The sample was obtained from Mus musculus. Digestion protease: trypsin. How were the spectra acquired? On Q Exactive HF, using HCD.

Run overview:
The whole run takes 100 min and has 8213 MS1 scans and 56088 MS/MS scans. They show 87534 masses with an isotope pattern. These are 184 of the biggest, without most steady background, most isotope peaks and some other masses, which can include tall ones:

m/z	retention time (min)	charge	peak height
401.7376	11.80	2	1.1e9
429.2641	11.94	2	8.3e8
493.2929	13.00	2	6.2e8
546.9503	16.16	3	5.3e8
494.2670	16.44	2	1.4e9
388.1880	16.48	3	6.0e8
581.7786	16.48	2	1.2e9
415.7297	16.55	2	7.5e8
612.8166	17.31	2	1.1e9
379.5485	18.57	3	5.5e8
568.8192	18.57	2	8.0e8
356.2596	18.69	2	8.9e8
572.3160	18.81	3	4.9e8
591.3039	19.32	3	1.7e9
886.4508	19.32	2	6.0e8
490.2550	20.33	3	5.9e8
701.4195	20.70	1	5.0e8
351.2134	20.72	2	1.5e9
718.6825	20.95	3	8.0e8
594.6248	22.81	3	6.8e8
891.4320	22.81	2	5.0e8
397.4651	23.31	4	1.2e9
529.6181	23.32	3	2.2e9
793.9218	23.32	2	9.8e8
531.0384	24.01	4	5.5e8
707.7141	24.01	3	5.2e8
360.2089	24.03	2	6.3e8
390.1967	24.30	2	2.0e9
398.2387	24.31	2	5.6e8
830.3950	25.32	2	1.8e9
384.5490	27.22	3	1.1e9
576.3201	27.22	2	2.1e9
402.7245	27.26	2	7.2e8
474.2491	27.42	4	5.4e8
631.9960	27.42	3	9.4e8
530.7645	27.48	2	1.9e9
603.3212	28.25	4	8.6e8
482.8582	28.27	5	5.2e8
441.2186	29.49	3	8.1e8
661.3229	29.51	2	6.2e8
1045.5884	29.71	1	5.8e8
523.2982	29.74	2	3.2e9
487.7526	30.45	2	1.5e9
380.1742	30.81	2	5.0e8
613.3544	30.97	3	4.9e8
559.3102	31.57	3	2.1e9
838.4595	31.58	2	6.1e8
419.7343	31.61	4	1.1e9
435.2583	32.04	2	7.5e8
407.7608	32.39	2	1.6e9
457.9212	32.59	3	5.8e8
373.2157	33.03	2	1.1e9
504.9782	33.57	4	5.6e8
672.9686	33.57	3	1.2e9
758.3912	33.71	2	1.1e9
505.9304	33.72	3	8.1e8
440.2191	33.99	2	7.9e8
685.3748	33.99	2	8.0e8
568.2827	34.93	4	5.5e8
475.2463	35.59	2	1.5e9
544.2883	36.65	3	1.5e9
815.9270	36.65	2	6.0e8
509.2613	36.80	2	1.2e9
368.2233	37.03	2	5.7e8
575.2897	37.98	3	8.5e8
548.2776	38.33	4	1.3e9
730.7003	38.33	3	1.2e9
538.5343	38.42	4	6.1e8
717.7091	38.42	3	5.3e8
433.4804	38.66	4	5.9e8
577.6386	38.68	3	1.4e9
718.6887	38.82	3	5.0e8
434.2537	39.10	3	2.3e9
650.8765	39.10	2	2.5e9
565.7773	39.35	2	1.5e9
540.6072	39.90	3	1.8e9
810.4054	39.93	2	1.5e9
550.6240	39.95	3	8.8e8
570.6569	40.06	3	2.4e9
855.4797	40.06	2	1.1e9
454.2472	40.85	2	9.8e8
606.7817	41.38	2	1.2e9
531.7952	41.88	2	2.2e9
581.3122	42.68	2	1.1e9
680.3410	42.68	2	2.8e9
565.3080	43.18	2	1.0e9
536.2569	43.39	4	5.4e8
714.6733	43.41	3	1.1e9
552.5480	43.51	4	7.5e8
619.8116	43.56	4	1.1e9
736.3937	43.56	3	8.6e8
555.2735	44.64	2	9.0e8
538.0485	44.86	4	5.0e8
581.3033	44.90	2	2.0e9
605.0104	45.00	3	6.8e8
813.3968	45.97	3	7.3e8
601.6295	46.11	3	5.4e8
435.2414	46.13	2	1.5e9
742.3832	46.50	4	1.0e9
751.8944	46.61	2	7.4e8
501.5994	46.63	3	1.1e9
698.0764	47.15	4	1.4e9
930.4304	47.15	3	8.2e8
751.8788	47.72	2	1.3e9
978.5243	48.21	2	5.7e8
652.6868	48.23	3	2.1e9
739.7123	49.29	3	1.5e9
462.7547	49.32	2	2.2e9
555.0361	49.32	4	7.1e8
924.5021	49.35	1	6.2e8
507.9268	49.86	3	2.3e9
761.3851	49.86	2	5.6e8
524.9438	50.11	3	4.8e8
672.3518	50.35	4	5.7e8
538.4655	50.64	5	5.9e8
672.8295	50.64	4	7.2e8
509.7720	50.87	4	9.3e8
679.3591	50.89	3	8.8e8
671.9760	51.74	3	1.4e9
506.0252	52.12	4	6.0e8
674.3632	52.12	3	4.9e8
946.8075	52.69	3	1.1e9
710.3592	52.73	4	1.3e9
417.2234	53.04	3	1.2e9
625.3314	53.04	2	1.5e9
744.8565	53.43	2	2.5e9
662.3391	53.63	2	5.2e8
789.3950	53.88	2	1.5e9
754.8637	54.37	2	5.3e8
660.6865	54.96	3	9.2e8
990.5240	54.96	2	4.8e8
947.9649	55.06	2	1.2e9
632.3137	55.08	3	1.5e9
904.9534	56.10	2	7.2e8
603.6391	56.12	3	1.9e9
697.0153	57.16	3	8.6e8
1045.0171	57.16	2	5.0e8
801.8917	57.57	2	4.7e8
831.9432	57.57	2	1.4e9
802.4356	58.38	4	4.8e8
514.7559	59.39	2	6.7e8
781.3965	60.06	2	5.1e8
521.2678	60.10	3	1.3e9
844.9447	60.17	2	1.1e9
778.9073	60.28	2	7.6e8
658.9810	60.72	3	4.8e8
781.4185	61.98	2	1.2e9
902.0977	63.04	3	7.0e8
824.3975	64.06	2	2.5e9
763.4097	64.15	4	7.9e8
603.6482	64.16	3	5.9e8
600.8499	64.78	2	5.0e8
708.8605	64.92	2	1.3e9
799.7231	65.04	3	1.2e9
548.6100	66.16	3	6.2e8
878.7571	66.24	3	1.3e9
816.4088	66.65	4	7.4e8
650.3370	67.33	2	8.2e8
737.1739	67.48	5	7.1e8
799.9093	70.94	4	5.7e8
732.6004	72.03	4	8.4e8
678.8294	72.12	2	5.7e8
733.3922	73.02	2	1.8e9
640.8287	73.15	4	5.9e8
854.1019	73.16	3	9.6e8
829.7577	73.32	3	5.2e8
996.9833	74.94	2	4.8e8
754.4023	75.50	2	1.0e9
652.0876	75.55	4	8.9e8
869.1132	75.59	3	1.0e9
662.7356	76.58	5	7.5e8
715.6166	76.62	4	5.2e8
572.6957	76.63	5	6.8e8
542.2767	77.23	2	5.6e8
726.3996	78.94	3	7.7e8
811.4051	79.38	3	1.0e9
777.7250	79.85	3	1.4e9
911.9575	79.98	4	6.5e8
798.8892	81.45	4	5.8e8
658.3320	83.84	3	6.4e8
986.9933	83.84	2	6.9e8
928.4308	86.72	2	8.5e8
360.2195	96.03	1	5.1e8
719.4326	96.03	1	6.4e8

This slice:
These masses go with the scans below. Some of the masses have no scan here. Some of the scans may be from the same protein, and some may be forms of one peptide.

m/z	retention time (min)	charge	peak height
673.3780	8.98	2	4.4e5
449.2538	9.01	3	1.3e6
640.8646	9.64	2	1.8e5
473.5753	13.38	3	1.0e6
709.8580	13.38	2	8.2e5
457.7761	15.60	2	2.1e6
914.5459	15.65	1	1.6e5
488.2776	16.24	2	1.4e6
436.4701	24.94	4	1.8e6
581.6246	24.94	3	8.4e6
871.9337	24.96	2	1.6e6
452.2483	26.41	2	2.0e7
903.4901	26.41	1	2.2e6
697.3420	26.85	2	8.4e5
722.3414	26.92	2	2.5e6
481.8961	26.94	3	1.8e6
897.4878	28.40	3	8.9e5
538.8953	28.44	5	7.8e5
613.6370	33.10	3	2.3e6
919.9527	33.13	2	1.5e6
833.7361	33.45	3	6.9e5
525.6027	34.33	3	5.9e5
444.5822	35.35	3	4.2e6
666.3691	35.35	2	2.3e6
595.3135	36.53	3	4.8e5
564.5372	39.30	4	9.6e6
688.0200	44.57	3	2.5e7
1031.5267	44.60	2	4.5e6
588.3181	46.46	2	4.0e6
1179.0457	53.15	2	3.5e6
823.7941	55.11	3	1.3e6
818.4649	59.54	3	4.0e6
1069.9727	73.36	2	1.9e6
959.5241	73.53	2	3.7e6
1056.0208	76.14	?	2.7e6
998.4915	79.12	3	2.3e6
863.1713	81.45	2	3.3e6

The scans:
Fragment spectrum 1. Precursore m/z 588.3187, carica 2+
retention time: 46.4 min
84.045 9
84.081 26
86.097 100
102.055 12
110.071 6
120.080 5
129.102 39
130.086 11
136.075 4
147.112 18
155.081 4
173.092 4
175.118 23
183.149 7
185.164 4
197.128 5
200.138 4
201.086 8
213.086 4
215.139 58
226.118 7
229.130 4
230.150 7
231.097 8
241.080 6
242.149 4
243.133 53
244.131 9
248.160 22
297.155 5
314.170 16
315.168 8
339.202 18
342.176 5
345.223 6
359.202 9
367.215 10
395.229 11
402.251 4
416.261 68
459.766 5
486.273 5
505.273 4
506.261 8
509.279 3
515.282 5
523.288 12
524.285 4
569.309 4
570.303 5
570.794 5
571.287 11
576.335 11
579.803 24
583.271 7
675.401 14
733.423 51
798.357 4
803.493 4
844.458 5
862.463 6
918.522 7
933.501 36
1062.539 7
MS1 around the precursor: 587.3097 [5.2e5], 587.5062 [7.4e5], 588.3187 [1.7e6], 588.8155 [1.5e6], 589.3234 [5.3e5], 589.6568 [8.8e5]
Fragment matches:
m/z 147.112: y1 +K
m/z 248.160: y2 +T
m/z 395.229: y3 +F
m/z 523.288: y4 +Q
m/z 733.423: y6 +PI
m/z 367.215: y6++
m/z 862.463: y7 +E
m/z 933.501: y8 +A
m/z 1062.539: y9 +E
m/z 243.133: b2 +IE
m/z 314.170: b3 +A
m/z 129.102: y1-H2O
m/z 130.086: y1-NH3
m/z 230.150: y2-H2O
m/z 505.273: y4-H2O
m/z 506.261: y4-NH3
m/z 844.458: y7-H2O
m/z 215.139: a2
m/z 579.803: precursor-NH3++
m/z 173.092: internal EA-CO
m/z 201.086: internal EA
m/z 242.149: internal IQ
m/z 339.202: internal PIQ
m/z 486.273: internal PIQF
m/z 84.045: E-H2O immonium
m/z 84.081: K-NH3 immonium
m/z 86.097: L/I immonium
m/z 102.055: E immonium
m/z 120.080: F immonium
Matches:
#1 IEAEPIQFTK | very strong
Source protein: Titin (Ttn, A2ASS6)

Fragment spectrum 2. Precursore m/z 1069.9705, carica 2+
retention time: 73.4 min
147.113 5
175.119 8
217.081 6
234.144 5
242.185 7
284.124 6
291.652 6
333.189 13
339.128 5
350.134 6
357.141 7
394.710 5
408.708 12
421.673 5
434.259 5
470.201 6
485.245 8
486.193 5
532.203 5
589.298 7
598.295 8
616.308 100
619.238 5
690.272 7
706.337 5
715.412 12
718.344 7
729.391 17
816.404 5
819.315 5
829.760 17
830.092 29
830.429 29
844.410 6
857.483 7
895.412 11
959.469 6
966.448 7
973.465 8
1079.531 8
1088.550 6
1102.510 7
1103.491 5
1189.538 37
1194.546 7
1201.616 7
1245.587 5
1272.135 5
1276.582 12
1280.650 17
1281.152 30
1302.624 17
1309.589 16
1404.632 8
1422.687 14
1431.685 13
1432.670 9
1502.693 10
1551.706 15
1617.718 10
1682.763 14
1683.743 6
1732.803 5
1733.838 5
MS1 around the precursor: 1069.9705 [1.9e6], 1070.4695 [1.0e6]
Fragment matches:
m/z 147.113: y1 +K
m/z 333.189: y2 +W
m/z 616.308: y5 +PGE
m/z 729.391: y6 +I
m/z 844.410: y7 +D
m/z 973.465: y8 +E
m/z 1102.510: y9 +E
m/z 1189.538: y10 +S
m/z 1302.624: y11 +I
m/z 1431.685: y12 +E
m/z 1502.693: y13 +A
m/z 1617.718: y14 +D
m/z 217.081: b2 +ES
m/z 598.295: y5-H2O
m/z 357.141: b4-H2O
m/z 619.238: b6-H2O
m/z 690.272: b7-H2O
m/z 819.315: b8-H2O
m/z 284.124: internal PGE
m/z 350.134: internal SFD
m/z 470.201: internal PGEW
Matches:
#1 ESASFDAEISEEDIPGEWK | very strong
Source protein: Titin (Ttn, A2ASS6)
Likely co-fragmented peptide: SELKMEIDDLASNMETVSK [z=2] - y2 234.144, y4 434.259, b5 589.298, b6 718.344, y8 895.412, y12 1309.589, y15 1682.763

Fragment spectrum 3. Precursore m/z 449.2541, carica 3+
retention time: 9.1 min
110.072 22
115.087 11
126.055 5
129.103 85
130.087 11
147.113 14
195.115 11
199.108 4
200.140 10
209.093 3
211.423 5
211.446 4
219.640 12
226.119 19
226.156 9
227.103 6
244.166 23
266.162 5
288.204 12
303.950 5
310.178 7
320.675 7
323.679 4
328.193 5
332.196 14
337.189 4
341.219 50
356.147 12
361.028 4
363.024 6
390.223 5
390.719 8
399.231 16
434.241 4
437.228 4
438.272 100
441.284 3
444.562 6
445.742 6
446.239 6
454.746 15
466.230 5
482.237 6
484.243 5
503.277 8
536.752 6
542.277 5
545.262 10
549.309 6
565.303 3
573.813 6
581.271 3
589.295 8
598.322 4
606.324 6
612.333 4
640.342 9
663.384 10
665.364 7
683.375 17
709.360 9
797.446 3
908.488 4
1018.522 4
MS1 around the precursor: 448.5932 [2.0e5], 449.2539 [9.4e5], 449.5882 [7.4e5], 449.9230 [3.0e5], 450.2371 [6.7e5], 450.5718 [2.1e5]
Fragment matches:
m/z 147.113: y1 +K
m/z 244.166: y2 +P
m/z 341.219: y3 +P
m/z 438.272: y4 +P
m/z 219.640: y4++
m/z 663.384: y6 +PQ
m/z 332.196: y6++
m/z 1018.522: y9 +PEE
m/z 573.813: y10++ +K
m/z 200.140: b2 +AK
m/z 683.375: b6
m/z 390.719: b7++ +P
m/z 908.488: b8 +Q
m/z 454.746: b8++
m/z 503.277: b9++ +P
m/z 129.103: y1-H2O
m/z 130.087: y1-NH3
m/z 226.156: y2-H2O
m/z 549.309: y5-NH3
m/z 323.679: y6-NH3++
m/z 565.303: y10-NH3++
m/z 665.364: b6-H2O
m/z 445.742: b8-H2O++
m/z 195.115: internal PP
m/z 199.108: internal PE-CO
m/z 209.093: internal PE-H2O
m/z 226.119: internal PQ
m/z 227.103: internal PE
m/z 356.147: internal PEE
m/z 484.243: internal KPEE
Matches:
#1 AKKPEEPQPPPK | very strong
Source protein: Titin (Ttn, A2ASS6)

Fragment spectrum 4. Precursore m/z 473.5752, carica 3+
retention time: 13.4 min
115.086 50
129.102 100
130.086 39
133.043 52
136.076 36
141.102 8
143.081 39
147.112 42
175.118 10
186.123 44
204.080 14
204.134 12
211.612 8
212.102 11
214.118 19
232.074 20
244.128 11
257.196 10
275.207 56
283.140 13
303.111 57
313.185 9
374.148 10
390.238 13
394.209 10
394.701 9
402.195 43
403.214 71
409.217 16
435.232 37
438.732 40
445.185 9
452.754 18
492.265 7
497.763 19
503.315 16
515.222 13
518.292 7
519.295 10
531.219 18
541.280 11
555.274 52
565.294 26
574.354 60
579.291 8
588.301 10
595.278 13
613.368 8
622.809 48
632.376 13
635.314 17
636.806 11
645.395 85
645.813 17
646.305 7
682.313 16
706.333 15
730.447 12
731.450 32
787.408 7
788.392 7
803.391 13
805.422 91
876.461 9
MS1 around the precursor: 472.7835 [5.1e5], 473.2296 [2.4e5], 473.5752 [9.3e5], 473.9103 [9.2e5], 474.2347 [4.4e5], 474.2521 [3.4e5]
Fragment matches:
m/z 147.112: y1 +K
m/z 635.314: y6
m/z 452.754: y8++ +IR
m/z 435.232: y11+++ +NRE
m/z 515.222: b4
m/z 555.274: b10++
m/z 636.806: b11++ +Y
m/z 129.102: y1-H2O
m/z 130.086: y1-NH3
m/z 136.076: Y immonium
Matches:
#1 DNREIRPGGNYK | strong
Source protein: Titin (Ttn, A2ASS6)

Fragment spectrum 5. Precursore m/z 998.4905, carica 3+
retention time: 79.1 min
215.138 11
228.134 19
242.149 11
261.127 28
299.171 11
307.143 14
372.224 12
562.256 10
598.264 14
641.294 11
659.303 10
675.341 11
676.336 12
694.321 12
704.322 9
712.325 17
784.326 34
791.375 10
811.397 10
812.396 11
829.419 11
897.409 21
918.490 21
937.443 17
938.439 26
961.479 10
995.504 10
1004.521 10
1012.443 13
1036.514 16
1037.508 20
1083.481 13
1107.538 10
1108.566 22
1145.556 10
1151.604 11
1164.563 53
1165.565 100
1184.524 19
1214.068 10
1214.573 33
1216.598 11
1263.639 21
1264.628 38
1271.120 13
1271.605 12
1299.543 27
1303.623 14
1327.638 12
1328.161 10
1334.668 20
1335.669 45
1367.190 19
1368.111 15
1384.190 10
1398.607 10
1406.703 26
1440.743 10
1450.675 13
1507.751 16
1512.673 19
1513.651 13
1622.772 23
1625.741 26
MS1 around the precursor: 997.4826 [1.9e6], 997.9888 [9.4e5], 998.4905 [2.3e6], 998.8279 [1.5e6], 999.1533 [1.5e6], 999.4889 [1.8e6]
Fragment matches:
m/z 307.143: y2 +C(cam)K
m/z 598.264: y4 +YQ
m/z 784.326: y6 +GE
m/z 897.409: y7 +I
m/z 1012.443: y8 +D
m/z 1083.481: y9 +A
m/z 1184.524: y10 +T
m/z 1299.543: y11 +D
m/z 1398.607: y12 +V
m/z 1512.673: y13 +N
m/z 1625.741: y14 +L
m/z 938.439: y16++ +HI
m/z 1145.556: y20++
m/z 1367.190: y24++
m/z 261.127: b2 +IM(ox)
m/z 704.322: b6
m/z 1271.120: b23-H2O++
m/z 1271.605: b23-NH3++
m/z 1335.669: b24-NH3++
Matches:
#1 IM(ox)SENLLTSIHILNVDTADIGEYQC(cam)K | very strong
Source protein: Titin (Ttn, A2ASS6)

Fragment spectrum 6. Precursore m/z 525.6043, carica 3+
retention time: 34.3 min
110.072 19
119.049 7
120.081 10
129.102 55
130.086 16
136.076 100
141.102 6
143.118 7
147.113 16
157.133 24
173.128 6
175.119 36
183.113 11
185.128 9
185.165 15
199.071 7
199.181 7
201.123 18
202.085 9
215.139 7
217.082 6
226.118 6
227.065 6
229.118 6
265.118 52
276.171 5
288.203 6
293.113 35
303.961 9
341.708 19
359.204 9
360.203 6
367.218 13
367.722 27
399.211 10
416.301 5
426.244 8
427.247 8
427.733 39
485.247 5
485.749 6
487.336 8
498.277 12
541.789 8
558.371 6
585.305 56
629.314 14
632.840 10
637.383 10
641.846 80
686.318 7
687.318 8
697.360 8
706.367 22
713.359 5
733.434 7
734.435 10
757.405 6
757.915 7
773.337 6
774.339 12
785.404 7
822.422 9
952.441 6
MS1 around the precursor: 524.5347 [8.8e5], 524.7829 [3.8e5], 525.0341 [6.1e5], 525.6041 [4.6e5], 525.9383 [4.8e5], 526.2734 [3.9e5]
Fragment matches:
m/z 175.119: y1 +R
m/z 288.203: y2 +L
m/z 341.708: y5++ +RHT
m/z 427.733: y7++ +GD
m/z 485.247: y8++ +D
m/z 541.789: y9++ +I
m/z 585.305: y10++ +S
m/z 641.846: y11++ +I
m/z 706.367: y12++ +E
m/z 293.113: b2 +YE
m/z 632.840: y11-H2O++
m/z 697.360: y12-H2O++
m/z 265.118: a2
m/z 173.128: internal IS-CO
m/z 183.113: internal IS-H2O
m/z 201.123: internal IS
m/z 215.139: internal TL
m/z 229.118: internal ID
m/z 110.072: H immonium
m/z 136.076: Y immonium
m/z 485.749: y8++ iso1
Matches:
#1 YEISIDGDRHTLR | very strong
Source protein: Titin (Ttn, A2ASS6)

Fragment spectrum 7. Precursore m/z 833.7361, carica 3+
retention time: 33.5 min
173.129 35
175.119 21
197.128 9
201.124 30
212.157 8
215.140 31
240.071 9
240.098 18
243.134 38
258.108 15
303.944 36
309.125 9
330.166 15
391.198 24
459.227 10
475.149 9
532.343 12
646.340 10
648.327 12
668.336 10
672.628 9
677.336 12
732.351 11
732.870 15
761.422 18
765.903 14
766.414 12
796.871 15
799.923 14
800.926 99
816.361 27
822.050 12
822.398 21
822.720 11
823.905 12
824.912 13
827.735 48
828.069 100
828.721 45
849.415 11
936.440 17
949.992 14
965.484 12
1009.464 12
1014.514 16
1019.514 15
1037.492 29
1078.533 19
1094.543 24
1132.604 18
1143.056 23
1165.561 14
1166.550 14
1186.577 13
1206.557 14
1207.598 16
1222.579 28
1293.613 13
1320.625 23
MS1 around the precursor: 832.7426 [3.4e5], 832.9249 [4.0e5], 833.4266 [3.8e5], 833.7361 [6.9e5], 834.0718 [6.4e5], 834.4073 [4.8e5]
Fragment matches:
m/z 175.119: y1 +R
m/z 391.198: y3 +SE
m/z 648.327: y5 +EK
m/z 761.422: y6 +L
m/z 1019.514: y8 +EE
m/z 1132.604: y9 +I
m/z 765.903: y12++ +RLE
m/z 1078.533: y17++
m/z 732.351: b12-NH3++
m/z 796.871: b13-NH3++
m/z 827.735: precursor-H2O+++
m/z 828.069: precursor-NH3+++
Matches:
#1 QSQEEETHRLEIEELEKSER | strong
Source protein: Titin (Ttn, A2ASS6)

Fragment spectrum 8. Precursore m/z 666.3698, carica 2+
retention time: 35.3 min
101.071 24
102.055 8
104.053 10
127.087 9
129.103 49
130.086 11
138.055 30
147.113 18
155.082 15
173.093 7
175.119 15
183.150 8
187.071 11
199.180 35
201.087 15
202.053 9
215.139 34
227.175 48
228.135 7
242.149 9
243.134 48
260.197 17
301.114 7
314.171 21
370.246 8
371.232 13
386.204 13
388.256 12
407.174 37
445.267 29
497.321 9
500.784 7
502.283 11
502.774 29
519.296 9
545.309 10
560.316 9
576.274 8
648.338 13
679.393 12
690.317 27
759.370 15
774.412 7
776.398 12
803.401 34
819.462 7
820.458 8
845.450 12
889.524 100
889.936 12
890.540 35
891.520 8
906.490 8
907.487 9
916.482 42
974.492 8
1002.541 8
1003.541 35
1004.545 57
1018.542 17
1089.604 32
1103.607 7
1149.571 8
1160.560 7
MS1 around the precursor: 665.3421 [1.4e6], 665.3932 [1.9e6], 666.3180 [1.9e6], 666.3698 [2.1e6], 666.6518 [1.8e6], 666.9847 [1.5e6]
Against scan 1, this peptide measures about 156.10 Da heavier. The peaks in common include scan 1's b2 and b3. Moved by the same mass, divided by the ion's charge: scan 1's y4 to 679.393 (y5 here), y6 to 889.524 (y7 here), y6++ to 445.267 (y7++ here), y8 to 1089.604 (y9 here).
Fragment matches:
m/z 175.119: y1 +R
m/z 679.393: y5
m/z 889.524: y7 +PI
m/z 445.267: y7++
m/z 1089.604: y9 +AE
m/z 545.309: y9++
m/z 243.134: b2 +IE
m/z 314.171: b3 +A
m/z 500.784: y8-H2O++
m/z 215.139: a2
m/z 101.071: Q immonium
m/z 102.055: E immonium
Matches:
#1 IEAEPIQFTKR | very strong
Source protein: Titin (Ttn, A2ASS6)
Likely co-fragmented peptide: AM(ox)KDEEKMELQEMQLK [z=3] - y1 147.113, y2 260.197, y3 388.256, y4 519.296, y5 648.338, y6 776.398, y9 1149.571

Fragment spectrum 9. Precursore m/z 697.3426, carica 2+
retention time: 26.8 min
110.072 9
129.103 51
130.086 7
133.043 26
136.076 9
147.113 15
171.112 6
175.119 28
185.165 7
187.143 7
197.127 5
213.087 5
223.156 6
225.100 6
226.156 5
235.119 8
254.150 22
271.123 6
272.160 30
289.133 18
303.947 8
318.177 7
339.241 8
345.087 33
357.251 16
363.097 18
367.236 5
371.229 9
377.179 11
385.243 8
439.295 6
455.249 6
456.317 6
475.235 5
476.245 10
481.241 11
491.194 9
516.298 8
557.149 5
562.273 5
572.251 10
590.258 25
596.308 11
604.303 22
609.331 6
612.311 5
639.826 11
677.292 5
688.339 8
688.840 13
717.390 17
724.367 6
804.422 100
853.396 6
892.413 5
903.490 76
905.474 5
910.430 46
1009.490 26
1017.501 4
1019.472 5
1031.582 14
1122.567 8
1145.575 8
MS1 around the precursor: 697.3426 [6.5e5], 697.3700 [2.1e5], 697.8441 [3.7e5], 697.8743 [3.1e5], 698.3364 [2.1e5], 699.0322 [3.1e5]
Fragment matches:
m/z 175.119: y1 +R
m/z 377.179: y3 +SD
m/z 476.245: y4 +V
m/z 604.303: y5 +Q
m/z 717.390: y6 +I
m/z 804.422: y7 +S
m/z 903.490: y8 +V
m/z 1031.582: y9 +K
m/z 516.298: y9++
m/z 596.308: y10++ +C(cam)
m/z 639.826: y11++ +S
m/z 363.097: b3 +DSC(cam)
m/z 491.194: b4 +K
m/z 590.258: b5 +V
m/z 677.292: b6 +S
m/z 1017.501: b9 +IQV
m/z 345.087: b3-H2O
m/z 572.251: b5-H2O
m/z 688.339: precursor-H2O++
m/z 289.133: internal C(cam)K
m/z 475.235: internal SC(cam)KV
m/z 133.043: C(cam) immonium
m/z 688.840: precursor-H2O++ iso1
Matches:
#1 DSC(cam)KVSIQVSDR | very strong
Source protein: Titin (Ttn, A2ASS6)

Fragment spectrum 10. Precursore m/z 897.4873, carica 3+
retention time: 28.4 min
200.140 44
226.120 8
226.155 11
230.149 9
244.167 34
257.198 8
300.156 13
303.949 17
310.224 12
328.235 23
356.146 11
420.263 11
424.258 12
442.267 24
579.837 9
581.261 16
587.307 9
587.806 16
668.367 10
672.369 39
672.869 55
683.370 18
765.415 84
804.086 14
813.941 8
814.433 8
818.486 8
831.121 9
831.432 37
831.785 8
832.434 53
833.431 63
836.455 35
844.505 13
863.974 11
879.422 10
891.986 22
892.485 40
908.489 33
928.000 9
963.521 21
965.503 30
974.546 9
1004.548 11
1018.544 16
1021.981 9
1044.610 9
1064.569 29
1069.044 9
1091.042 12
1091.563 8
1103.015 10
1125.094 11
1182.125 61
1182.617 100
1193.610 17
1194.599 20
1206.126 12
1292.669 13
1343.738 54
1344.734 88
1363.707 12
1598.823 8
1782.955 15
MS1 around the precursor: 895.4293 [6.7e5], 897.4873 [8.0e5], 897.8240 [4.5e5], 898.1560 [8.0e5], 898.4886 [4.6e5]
Against scan 3, this peptide measures about 1344.70 Da heavier. Recurring here: that scan's b2, b6, b8 and y2. Moved by the same mass, divided by the ion's charge: that scan's y4 to 1782.955 (y17 here), y4++ to 891.986 (y17++ here), y6++ to 1004.548 (y19++ here).
Fragment matches:
m/z 244.167: y2 +PK
m/z 442.267: y4 +PT
m/z 668.367: y6 +PE
m/z 765.415: y7 +P
m/z 836.455: y8 +A
m/z 965.503: y9 +E
m/z 1064.569: y10 +V
m/z 1193.610: y11 +E
m/z 1292.669: y12 +V
m/z 1363.707: y13 +A
m/z 1782.955: y17
m/z 891.986: y17++
m/z 1004.548: y19++ +PQ
m/z 1069.044: y20++ +E
m/z 1182.125: y22++ +PE
m/z 200.140: b2 +AK
m/z 328.235: b3 +K
m/z 683.370: b6 +PEE
m/z 908.489: b8 +PQ
m/z 813.941: b15++
m/z 928.000: b17++ +VE
m/z 963.521: b18++ +A
m/z 1125.094: b21++ +PPE
m/z 226.155: y2-H2O
m/z 424.258: y4-H2O
m/z 310.224: b3-H2O
m/z 1182.617: b11-NH3
m/z 226.120: internal PQ
m/z 257.198: internal KK
m/z 300.156: internal AVE
m/z 356.146: internal PEE
m/z 420.263: internal PPPK
m/z 581.261: internal PEEPQ
m/z 892.485: y17++ iso1
Matches:
#1 AKKPEEPQPPPKAVEVEAPPEPTPK | very strong
Source protein: Titin (Ttn, A2ASS6)

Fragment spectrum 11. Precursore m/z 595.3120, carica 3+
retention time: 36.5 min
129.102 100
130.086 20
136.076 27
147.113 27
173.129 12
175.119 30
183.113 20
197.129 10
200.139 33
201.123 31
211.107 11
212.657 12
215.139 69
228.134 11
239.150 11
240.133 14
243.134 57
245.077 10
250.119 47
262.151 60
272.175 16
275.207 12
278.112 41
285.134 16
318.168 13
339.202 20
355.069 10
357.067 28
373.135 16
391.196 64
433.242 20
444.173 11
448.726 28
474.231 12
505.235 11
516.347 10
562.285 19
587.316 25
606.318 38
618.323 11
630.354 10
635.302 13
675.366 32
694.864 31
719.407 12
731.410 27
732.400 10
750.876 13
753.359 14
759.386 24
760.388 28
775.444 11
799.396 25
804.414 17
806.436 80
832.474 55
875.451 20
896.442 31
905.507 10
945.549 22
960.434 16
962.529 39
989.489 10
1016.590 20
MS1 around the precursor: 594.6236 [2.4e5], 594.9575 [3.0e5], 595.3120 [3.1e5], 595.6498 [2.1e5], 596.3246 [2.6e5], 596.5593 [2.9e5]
Fragment matches:
m/z 175.119: y1 +R
m/z 262.151: y2 +S
m/z 474.231: y4 +PD
m/z 587.316: y5 +I
m/z 799.396: y7 +PD
m/z 896.442: y8 +P
m/z 448.726: y8++
m/z 243.134: b2 +EI
m/z 760.388: b6
m/z 391.196: y7-H2O++
m/z 215.139: a2
m/z 732.400: a6
m/z 635.302: internal PPDIPD
Matches:
#1 EIKLEM(ox)KPPDIPDSR | very strong
Source protein: Titin (Ttn, A2ASS6)
Likely co-fragmented peptide: EVGVSISGSTVR [z=2] - y6 606.318, y7 719.407, y8 806.436, y9 905.507, y10 962.529

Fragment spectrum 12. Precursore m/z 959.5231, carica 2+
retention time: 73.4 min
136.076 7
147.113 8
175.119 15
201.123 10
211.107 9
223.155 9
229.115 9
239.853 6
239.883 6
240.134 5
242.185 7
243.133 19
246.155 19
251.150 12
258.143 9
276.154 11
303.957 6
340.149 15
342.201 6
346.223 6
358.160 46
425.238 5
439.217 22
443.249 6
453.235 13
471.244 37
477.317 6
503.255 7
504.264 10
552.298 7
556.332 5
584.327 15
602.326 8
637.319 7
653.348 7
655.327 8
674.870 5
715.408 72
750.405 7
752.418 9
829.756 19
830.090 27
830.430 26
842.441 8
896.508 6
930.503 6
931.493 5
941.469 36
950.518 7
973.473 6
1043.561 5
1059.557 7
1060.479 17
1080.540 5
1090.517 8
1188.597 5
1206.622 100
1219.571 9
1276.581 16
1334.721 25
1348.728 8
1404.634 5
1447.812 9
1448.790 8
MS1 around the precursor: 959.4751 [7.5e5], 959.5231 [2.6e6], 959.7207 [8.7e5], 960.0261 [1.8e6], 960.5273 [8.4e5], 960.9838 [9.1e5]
Fragment matches:
m/z 147.113: y1 +K
m/z 276.154: y2 +E
m/z 439.217: y3 +Y
m/z 552.298: y4 +I
m/z 653.348: y5 +T
m/z 752.418: y6 +V
m/z 1206.622: y10
m/z 1334.721: y11 +K
m/z 1447.812: y12 +L
m/z 229.115: b2 +EV
m/z 358.160: b3 +E
m/z 471.244: b4 +L
m/z 584.327: b5 +L
m/z 258.143: y2-H2O
m/z 211.107: b2-H2O
m/z 340.149: b3-H2O
m/z 453.235: b4-H2O
m/z 1348.728: b12-H2O
m/z 674.870: b12-H2O++
m/z 201.123: a2
m/z 443.249: a4
m/z 556.332: a5
m/z 950.518: precursor-H2O++
m/z 242.185: internal LK
m/z 243.133: internal EL
m/z 342.201: internal VEL
m/z 655.327: internal PIEDVT
m/z 136.076: Y immonium
Matches:
#1 EVELLKPIEDVTIYEK | very strong
Source protein: Titin (Ttn, A2ASS6)

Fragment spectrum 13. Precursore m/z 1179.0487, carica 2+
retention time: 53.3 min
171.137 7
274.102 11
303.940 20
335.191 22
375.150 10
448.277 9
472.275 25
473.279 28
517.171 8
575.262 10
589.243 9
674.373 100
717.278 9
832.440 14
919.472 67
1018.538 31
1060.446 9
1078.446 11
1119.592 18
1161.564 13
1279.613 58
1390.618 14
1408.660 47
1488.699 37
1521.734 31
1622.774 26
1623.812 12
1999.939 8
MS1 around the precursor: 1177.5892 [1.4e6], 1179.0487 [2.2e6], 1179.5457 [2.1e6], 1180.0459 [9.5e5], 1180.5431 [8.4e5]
Fragment matches:
m/z 335.191: y3 +STK
m/z 448.277: y4 +L
m/z 674.373: y6 +PE
m/z 832.440: y8 +GT
m/z 919.472: y9 +S
m/z 1018.538: y10 +V
m/z 1119.592: y11 +T
m/z 1279.613: y12 +C(cam)
m/z 1408.660: y13 +E
m/z 1521.734: y14 +L
m/z 1622.774: y15 +T
m/z 575.262: b6
m/z 717.278: b7-H2O
m/z 1060.446: b10-H2O
m/z 274.102: internal TGD
m/z 375.150: internal TTGD
Matches:
#1 VTTGDTC(cam)TLEC(cam)TVSGTPELSTK | very strong
Source protein: Titin (Ttn, A2ASS6)

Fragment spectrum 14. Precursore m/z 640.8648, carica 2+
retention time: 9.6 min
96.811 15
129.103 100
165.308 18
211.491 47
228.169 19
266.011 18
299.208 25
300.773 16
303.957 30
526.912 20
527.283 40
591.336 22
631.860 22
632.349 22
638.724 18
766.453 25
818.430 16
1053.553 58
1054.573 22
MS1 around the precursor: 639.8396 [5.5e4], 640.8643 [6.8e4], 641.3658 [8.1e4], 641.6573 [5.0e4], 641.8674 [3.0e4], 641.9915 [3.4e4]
Fragment matches:
m/z 1053.553: y10
m/z 527.283: y10++
m/z 228.169: b2 +KV
m/z 129.103: y1-H2O
m/z 631.860: precursor-H2O++
m/z 632.349: precursor-NH3++
Matches:
#1 KVPPAKAPEESK | weak
Source protein: Titin (Ttn, A2ASS6), if the peptide is right

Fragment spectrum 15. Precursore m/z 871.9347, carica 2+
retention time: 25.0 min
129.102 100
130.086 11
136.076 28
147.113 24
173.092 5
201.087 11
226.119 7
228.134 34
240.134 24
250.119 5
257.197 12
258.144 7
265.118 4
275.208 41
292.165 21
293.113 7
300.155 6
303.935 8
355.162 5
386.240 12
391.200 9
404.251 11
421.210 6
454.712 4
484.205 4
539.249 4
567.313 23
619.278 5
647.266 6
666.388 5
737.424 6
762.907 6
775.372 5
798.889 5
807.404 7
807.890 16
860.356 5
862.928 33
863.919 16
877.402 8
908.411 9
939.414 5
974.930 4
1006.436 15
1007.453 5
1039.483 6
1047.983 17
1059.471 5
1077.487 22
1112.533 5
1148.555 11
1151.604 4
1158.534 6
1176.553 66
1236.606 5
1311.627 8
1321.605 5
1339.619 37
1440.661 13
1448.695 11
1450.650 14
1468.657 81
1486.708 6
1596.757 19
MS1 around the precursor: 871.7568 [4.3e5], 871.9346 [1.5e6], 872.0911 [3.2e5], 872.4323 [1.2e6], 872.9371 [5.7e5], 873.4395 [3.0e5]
Fragment matches:
m/z 147.113: y1 +K
m/z 275.208: y2 +K
m/z 404.251: y3 +E
m/z 567.313: y4 +Y
m/z 666.388: y5 +V
m/z 737.424: y6 +A
m/z 1151.604: y9 +REE
m/z 807.404: y13++
m/z 201.087: b2 +EA
m/z 300.155: b3 +V
m/z 877.402: b7
m/z 1006.436: b8 +E
m/z 1077.487: b9 +A
m/z 539.249: b9++
m/z 1176.553: b10 +V
m/z 1339.619: b11 +Y
m/z 1468.657: b12 +E
m/z 1596.757: b13 +K
m/z 798.889: b13++
m/z 129.102: y1-H2O
m/z 130.086: y1-NH3
m/z 257.197: y2-H2O
m/z 386.240: y3-H2O
m/z 1059.471: b9-H2O
m/z 1158.534: b10-H2O
m/z 1321.605: b11-H2O
m/z 1450.650: b12-H2O
m/z 173.092: a2
m/z 1148.555: a10
m/z 1311.627: a11
m/z 1440.661: a12
m/z 862.928: precursor-H2O++
m/z 240.134: internal EK-H2O
m/z 258.144: internal EK
m/z 265.118: internal YE-CO
m/z 293.113: internal YE
m/z 421.210: internal YEK
m/z 136.076: Y immonium
Matches:
#1 EAVYEREEAVYEKK | very strong
Source protein: Titin (Ttn, A2ASS6)

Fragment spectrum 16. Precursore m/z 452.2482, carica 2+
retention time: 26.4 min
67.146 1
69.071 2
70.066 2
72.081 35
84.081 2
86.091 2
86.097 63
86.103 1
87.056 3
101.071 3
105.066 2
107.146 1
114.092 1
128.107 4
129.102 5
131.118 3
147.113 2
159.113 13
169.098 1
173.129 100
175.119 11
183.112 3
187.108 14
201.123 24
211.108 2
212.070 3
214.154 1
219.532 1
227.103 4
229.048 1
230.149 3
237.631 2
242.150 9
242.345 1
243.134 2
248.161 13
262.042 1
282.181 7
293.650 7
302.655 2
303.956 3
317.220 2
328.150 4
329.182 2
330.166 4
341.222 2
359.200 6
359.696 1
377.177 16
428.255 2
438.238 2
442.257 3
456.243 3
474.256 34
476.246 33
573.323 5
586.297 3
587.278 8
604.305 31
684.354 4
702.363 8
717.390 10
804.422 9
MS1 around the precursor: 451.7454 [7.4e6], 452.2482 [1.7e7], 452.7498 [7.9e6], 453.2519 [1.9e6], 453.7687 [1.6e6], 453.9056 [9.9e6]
Against scan 9, the neutral mass is about 490.19 Da lighter. Recurring here: that scan's y1, y3, y4, y5, y6 and y7. Shifted by that mass: scan 9's b6 to 187.108 (b2 here).
Fragment matches:
m/z 175.119: y1 +R
m/z 377.177: y3 +SD
m/z 476.246: y4 +V
m/z 604.305: y5 +Q
m/z 302.655: y5++
m/z 717.390: y6 +I
m/z 359.200: y6++
m/z 804.422: y7 +S
m/z 187.108: b2 +VS
m/z 428.255: b4 +IQ
m/z 586.297: y5-H2O
m/z 587.278: y5-NH3
m/z 293.650: y5-H2O++
m/z 169.098: b2-H2O
m/z 282.181: b3-H2O
m/z 159.113: a2
m/z 173.129: internal SI-CO
m/z 183.112: internal SI-H2O
m/z 201.123: internal SI
m/z 214.154: internal IQ-CO
m/z 242.150: internal IQ
m/z 329.182: internal SIQ
m/z 72.081: V immonium
m/z 86.097: L/I immonium
m/z 101.071: Q immonium
Matches:
#1 VSIQVSDR | very strong
Source protein: Titin (Ttn, A2ASS6)

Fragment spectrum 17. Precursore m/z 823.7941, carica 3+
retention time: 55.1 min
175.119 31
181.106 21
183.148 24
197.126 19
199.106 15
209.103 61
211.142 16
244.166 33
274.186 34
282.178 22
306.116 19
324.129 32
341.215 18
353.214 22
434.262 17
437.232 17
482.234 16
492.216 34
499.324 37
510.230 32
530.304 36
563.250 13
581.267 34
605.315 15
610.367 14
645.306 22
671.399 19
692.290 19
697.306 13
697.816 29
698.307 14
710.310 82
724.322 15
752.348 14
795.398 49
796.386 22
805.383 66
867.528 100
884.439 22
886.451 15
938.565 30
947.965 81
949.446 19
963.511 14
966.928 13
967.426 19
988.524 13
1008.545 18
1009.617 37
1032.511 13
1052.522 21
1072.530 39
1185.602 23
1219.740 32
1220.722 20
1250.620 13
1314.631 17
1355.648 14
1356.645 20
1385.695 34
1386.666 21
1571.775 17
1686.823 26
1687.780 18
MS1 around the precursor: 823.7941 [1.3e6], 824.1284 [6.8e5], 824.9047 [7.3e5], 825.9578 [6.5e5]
Fragment matches:
m/z 499.324: y5
m/z 671.399: y7 +TA
m/z 867.528: y9 +PV
m/z 434.262: y9++
m/z 938.565: y10 +A
m/z 1009.617: y11 +A
m/z 1219.740: y13 +PI
m/z 610.367: y13++
m/z 884.439: b8
m/z 963.511: b9-H2O
Matches:
#1 TM(ox)KAPPIEPAPTPIAAPVTAPVVGK | strong
Source protein: Titin (Ttn, A2ASS6)

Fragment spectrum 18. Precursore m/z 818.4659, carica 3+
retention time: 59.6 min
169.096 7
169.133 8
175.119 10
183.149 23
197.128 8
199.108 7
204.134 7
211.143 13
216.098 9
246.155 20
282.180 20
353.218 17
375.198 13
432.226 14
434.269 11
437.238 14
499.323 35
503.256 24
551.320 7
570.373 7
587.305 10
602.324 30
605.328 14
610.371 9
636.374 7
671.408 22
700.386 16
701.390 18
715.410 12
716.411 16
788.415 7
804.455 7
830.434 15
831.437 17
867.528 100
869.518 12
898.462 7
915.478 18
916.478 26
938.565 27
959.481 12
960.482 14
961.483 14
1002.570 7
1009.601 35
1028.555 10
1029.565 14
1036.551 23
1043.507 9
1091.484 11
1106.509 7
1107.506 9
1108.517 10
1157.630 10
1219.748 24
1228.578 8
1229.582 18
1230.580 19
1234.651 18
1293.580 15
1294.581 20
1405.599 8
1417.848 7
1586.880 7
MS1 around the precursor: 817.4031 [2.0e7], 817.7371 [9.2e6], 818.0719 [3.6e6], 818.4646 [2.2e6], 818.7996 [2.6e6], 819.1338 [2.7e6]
Against scan 17, the neutral mass is about 15.98 Da lighter. The peaks in common include that scan's y5, y7, y9, y9++, y10, y11, y13 and y13++.
Fragment matches:
m/z 204.134: y2 +GK
m/z 499.323: y5 +PVV
m/z 671.408: y7 +TA
m/z 867.528: y9 +PV
m/z 434.269: y9++
m/z 938.565: y10 +A
m/z 1009.601: y11 +A
m/z 1219.748: y13 +PI
m/z 610.371: y13++
m/z 1417.848: y15 +PT
m/z 432.226: b4
m/z 1036.551: b10
m/z 1234.651: b12 +PT
m/z 1586.880: b16
m/z 1002.570: y21-H2O++
m/z 282.180: internal PIA
m/z 353.218: internal PIAA
m/z 437.238: internal PPIE
m/z 551.320: internal PTPIAA
m/z 605.328: internal PPIEPA
Matches:
#1 TMKAPPIEPAPTPIAAPVTAPVVGK | strong
Source protein: Titin (Ttn, A2ASS6)

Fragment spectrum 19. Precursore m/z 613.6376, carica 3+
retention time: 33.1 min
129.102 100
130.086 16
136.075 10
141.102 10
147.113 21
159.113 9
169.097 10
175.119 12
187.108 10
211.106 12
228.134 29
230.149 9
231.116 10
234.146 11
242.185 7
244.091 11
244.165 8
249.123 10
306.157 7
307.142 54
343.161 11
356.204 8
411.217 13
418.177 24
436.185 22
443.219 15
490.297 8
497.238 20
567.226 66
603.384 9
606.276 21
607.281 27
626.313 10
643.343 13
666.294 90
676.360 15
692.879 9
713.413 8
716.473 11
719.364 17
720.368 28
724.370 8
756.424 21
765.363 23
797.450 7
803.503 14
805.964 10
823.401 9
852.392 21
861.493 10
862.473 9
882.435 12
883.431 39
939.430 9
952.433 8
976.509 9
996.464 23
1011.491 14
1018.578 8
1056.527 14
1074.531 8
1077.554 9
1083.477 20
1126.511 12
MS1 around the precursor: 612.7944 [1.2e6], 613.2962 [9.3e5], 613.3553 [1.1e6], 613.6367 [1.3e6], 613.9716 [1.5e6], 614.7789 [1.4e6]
Fragment matches:
m/z 147.113: y1 +K
m/z 307.142: y2 +C(cam)
m/z 436.185: y3 +E
m/z 567.226: y4 +M
m/z 666.294: y5 +V
m/z 765.363: y6 +V
m/z 852.392: y7 +S
m/z 939.430: y8 +S
m/z 1083.477: y10 +SG
m/z 242.185: b2 +LK
m/z 643.343: b6
m/z 756.424: b7 +L
m/z 1074.531: b11
m/z 129.102: y1-H2O
m/z 130.086: y1-NH3
m/z 418.177: y3-H2O
m/z 626.313: b6-NH3
m/z 1056.527: b11-H2O
m/z 159.113: internal SV-CO
m/z 169.097: internal SV-H2O
m/z 187.108: internal SV
m/z 231.116: internal VM
Matches:
#1 LKETNGLSGSSVVMEC(cam)K | very strong
Source protein: Titin (Ttn, A2ASS6)

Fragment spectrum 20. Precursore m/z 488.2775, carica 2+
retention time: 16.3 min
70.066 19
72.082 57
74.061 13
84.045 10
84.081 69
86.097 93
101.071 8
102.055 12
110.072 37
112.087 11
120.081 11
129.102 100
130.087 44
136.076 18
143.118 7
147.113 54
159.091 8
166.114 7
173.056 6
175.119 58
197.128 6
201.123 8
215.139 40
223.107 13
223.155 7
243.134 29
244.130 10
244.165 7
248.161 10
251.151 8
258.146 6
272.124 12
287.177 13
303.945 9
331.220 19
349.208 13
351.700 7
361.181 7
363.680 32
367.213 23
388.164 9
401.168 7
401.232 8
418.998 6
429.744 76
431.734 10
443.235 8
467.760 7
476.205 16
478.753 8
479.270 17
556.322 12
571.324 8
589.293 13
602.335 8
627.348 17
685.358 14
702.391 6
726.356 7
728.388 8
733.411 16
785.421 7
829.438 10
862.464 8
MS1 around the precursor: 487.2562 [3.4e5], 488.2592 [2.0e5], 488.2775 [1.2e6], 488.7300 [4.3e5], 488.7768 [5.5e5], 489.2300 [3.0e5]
Fragment matches:
m/z 147.113: y1 +K
m/z 248.161: y2 +T
m/z 349.208: y3 +T
m/z 367.213: y6++ +IRD
m/z 862.464: y7 +E
m/z 431.734: y7++
m/z 243.134: b2 +LE
m/z 627.348: b5 +IRD
m/z 728.388: b6 +T
m/z 829.438: b7 +T
m/z 129.102: y1-H2O
m/z 130.087: y1-NH3
m/z 215.139: a2
m/z 479.270: precursor-H2O++
m/z 74.061: T immonium
m/z 84.045: E-H2O immonium
m/z 84.081: K-NH3 immonium
m/z 86.097: L/I immonium
m/z 102.055: E immonium
m/z 112.087: R-NH3 immonium
Matches:
#1 LEIRDTTK | very strong
Source protein: Titin (Ttn, A2ASS6)

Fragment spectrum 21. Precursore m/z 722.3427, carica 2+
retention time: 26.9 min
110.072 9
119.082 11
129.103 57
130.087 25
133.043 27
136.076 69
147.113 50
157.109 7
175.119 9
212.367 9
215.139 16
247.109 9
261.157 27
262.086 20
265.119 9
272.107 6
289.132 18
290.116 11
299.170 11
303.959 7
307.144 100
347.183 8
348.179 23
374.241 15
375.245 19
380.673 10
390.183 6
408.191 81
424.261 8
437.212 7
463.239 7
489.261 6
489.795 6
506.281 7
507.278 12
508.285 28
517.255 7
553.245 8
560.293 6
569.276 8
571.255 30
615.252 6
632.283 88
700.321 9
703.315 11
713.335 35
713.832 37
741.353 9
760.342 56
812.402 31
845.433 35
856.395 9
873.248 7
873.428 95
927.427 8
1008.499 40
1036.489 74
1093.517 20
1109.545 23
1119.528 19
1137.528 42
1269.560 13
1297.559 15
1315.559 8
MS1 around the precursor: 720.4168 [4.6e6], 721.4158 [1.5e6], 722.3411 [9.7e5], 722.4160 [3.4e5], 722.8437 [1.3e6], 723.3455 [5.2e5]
Fragment matches:
m/z 147.113: y1 +K
m/z 307.144: y2 +C(cam)
m/z 408.191: y3 +T
m/z 571.255: y4 +Y
m/z 741.353: y6 +GL
m/z 812.402: y7 +A
m/z 927.427: y8 +D
m/z 517.255: b5
m/z 632.283: b6 +D
m/z 703.315: b7 +A
m/z 760.342: b8 +G
m/z 380.673: b8++
m/z 873.428: b9 +L
m/z 437.212: b9++
m/z 1036.489: b10 +Y
m/z 1137.528: b11 +T
m/z 569.276: b11++
m/z 1297.559: b12 +C(cam)
m/z 129.103: y1-H2O
m/z 130.087: y1-NH3
m/z 289.132: y2-H2O
m/z 290.116: y2-NH3
m/z 390.183: y3-H2O
m/z 553.245: y4-H2O
m/z 1269.560: y12-H2O
m/z 615.252: b6-NH3
m/z 856.395: b9-NH3
m/z 1119.528: b11-H2O
m/z 489.261: a5
m/z 845.433: a9
m/z 1008.499: a10
m/z 1109.545: a11
m/z 713.335: precursor-H2O++
m/z 713.832: precursor-NH3++
m/z 247.109: internal YT-H2O
m/z 262.086: internal TC(cam)
m/z 265.119: internal YT
m/z 133.043: C(cam) immonium
m/z 136.076: Y immonium
Matches:
#1 RASMADAGLYTC(cam)K | very strong
Source protein: Titin (Ttn, A2ASS6)

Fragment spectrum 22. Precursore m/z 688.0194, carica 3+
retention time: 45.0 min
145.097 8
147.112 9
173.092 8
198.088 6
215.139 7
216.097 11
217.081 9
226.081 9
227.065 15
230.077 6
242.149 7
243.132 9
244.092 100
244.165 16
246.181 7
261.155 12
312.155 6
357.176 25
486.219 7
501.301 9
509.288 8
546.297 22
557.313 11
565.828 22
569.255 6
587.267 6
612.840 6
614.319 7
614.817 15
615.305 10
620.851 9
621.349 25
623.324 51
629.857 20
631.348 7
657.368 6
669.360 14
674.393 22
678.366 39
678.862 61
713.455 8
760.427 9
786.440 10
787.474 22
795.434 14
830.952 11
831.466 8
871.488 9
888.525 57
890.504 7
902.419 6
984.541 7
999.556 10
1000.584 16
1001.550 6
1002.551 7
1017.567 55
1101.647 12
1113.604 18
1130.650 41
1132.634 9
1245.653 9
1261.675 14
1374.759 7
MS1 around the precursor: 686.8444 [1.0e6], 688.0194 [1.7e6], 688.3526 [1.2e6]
Fragment matches:
m/z 147.112: y1 +K
m/z 244.165: y2 +P
m/z 501.301: y4 +KE
m/z 713.455: y6 +VI
m/z 1000.584: y9 +SSI
m/z 1101.647: y10 +T
m/z 1261.675: y11 +C(cam)
m/z 631.348: y11++
m/z 1374.759: y12 +L
m/z 795.434: y15++ +GSA
m/z 830.952: y16++ +A
m/z 173.092: b2 +AT
m/z 242.149: y4-H2O++
m/z 145.097: a2
Matches:
#1 ATNDAGSALC(cam)TSSIVIKEPK | very strong
Source protein: Titin (Ttn, A2ASS6)

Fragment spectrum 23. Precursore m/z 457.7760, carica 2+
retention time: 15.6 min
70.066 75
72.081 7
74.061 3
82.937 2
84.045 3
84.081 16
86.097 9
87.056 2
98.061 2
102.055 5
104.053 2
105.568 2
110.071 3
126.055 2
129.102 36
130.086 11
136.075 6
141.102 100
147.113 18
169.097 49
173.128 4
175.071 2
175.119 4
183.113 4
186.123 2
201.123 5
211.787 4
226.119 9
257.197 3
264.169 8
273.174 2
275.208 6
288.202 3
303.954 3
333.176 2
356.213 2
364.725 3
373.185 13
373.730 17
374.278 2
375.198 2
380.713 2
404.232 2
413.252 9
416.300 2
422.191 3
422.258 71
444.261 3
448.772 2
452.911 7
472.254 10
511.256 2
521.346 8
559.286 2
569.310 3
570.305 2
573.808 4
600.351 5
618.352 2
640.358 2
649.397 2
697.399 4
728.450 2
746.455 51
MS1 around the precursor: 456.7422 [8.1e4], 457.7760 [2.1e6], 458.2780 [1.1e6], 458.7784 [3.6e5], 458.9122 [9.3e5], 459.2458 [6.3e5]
Fragment matches:
m/z 147.113: y1 +K
m/z 275.208: y2 +K
m/z 374.278: y3 +V
m/z 521.346: y4 +F
m/z 649.397: y5 +Q
m/z 746.455: y6 +P
m/z 373.730: y6++
m/z 422.258: y7++ +P
m/z 169.097: b2 +AP
m/z 129.102: y1-H2O
m/z 130.086: y1-NH3
m/z 257.197: y2-H2O
m/z 141.102: a2
m/z 448.772: precursor-H2O++
m/z 226.119: internal PQ
m/z 373.185: internal PQF
m/z 472.254: internal PQFV
m/z 569.310: internal PPQFV
m/z 600.351: internal PQFVK
m/z 697.399: internal PPQFVK
m/z 70.066: P immonium
m/z 72.081: V immonium
m/z 84.045: Q-NH3 immonium
m/z 84.081: K-NH3 immonium
Matches:
#1 APPQFVKK | very strong
Source protein: Titin (Ttn, A2ASS6)

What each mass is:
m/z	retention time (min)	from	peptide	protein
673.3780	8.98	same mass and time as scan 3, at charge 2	AKKPEEPQPPPK	Ttn
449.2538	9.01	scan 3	AKKPEEPQPPPK	Ttn
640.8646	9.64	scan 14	KVPPAKAPEESK (uncertain)	Ttn, if the peptide is right
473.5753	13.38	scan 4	DNREIRPGGNYK	Ttn
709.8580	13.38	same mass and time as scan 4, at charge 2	DNREIRPGGNYK	Ttn
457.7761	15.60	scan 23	APPQFVKK	Ttn
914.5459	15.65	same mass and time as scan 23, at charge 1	APPQFVKK	Ttn
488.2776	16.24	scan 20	LEIRDTTK	Ttn
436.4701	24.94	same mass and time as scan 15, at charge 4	EAVYEREEAVYEKK	Ttn
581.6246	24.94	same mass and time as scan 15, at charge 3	EAVYEREEAVYEKK	Ttn
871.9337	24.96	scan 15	EAVYEREEAVYEKK	Ttn
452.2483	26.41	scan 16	VSIQVSDR	Ttn
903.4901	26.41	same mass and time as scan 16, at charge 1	VSIQVSDR	Ttn
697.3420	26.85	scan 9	DSC(cam)KVSIQVSDR	Ttn
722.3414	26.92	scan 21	RASMADAGLYTC(cam)K	Ttn
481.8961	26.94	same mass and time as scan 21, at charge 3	RASMADAGLYTC(cam)K	Ttn
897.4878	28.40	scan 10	AKKPEEPQPPPKAVEVEAPPEPTPK	Ttn
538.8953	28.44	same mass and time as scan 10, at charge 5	AKKPEEPQPPPKAVEVEAPPEPTPK	Ttn
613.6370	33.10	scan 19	LKETNGLSGSSVVMEC(cam)K	Ttn
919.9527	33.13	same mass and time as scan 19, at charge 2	LKETNGLSGSSVVMEC(cam)K	Ttn
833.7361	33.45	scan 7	QSQEEETHRLEIEELEKSER	Ttn
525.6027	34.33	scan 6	YEISIDGDRHTLR	Ttn
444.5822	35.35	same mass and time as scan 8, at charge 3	IEAEPIQFTKR	Ttn
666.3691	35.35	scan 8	IEAEPIQFTKR	Ttn
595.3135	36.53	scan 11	EIKLEM(ox)KPPDIPDSR	Ttn
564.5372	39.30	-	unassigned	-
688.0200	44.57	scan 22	ATNDAGSALC(cam)TSSIVIKEPK	Ttn
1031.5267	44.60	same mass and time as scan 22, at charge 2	ATNDAGSALC(cam)TSSIVIKEPK	Ttn
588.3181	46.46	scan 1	IEAEPIQFTK	Ttn
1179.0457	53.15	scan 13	VTTGDTC(cam)TLEC(cam)TVSGTPELSTK	Ttn
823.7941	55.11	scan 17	TM(ox)KAPPIEPAPTPIAAPVTAPVVGK	Ttn
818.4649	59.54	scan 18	TMKAPPIEPAPTPIAAPVTAPVVGK	Ttn
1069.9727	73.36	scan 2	ESASFDAEISEEDIPGEWK	Ttn
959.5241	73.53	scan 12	EVELLKPIEDVTIYEK	Ttn
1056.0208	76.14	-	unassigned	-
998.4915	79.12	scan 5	IM(ox)SENLLTSIHILNVDTADIGEYQC(cam)K	Ttn
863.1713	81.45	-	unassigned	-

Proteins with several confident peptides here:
- Scans 1, 2, 3, 4, 5, 6, 7, 8, 9, 10, 11, 12, 13, 15, 16, 17, 18, 19, 20, 21, 22 and 23: 21 peptides of Titin (Ttn, A2ASS6). These scans cover residues 8136-8147, 8335-8360, 8378-8385, 8485-8506, 8555-8566, 8576-8592, 9199-9231, 9400-9407, 9503-9522, 9591-9603, 9717-9727, 9815-9829, 9941-9954, 12763-12787, 12821-12845 and 13185-13219 of its 35213 residues. Scan 14 may belong here too.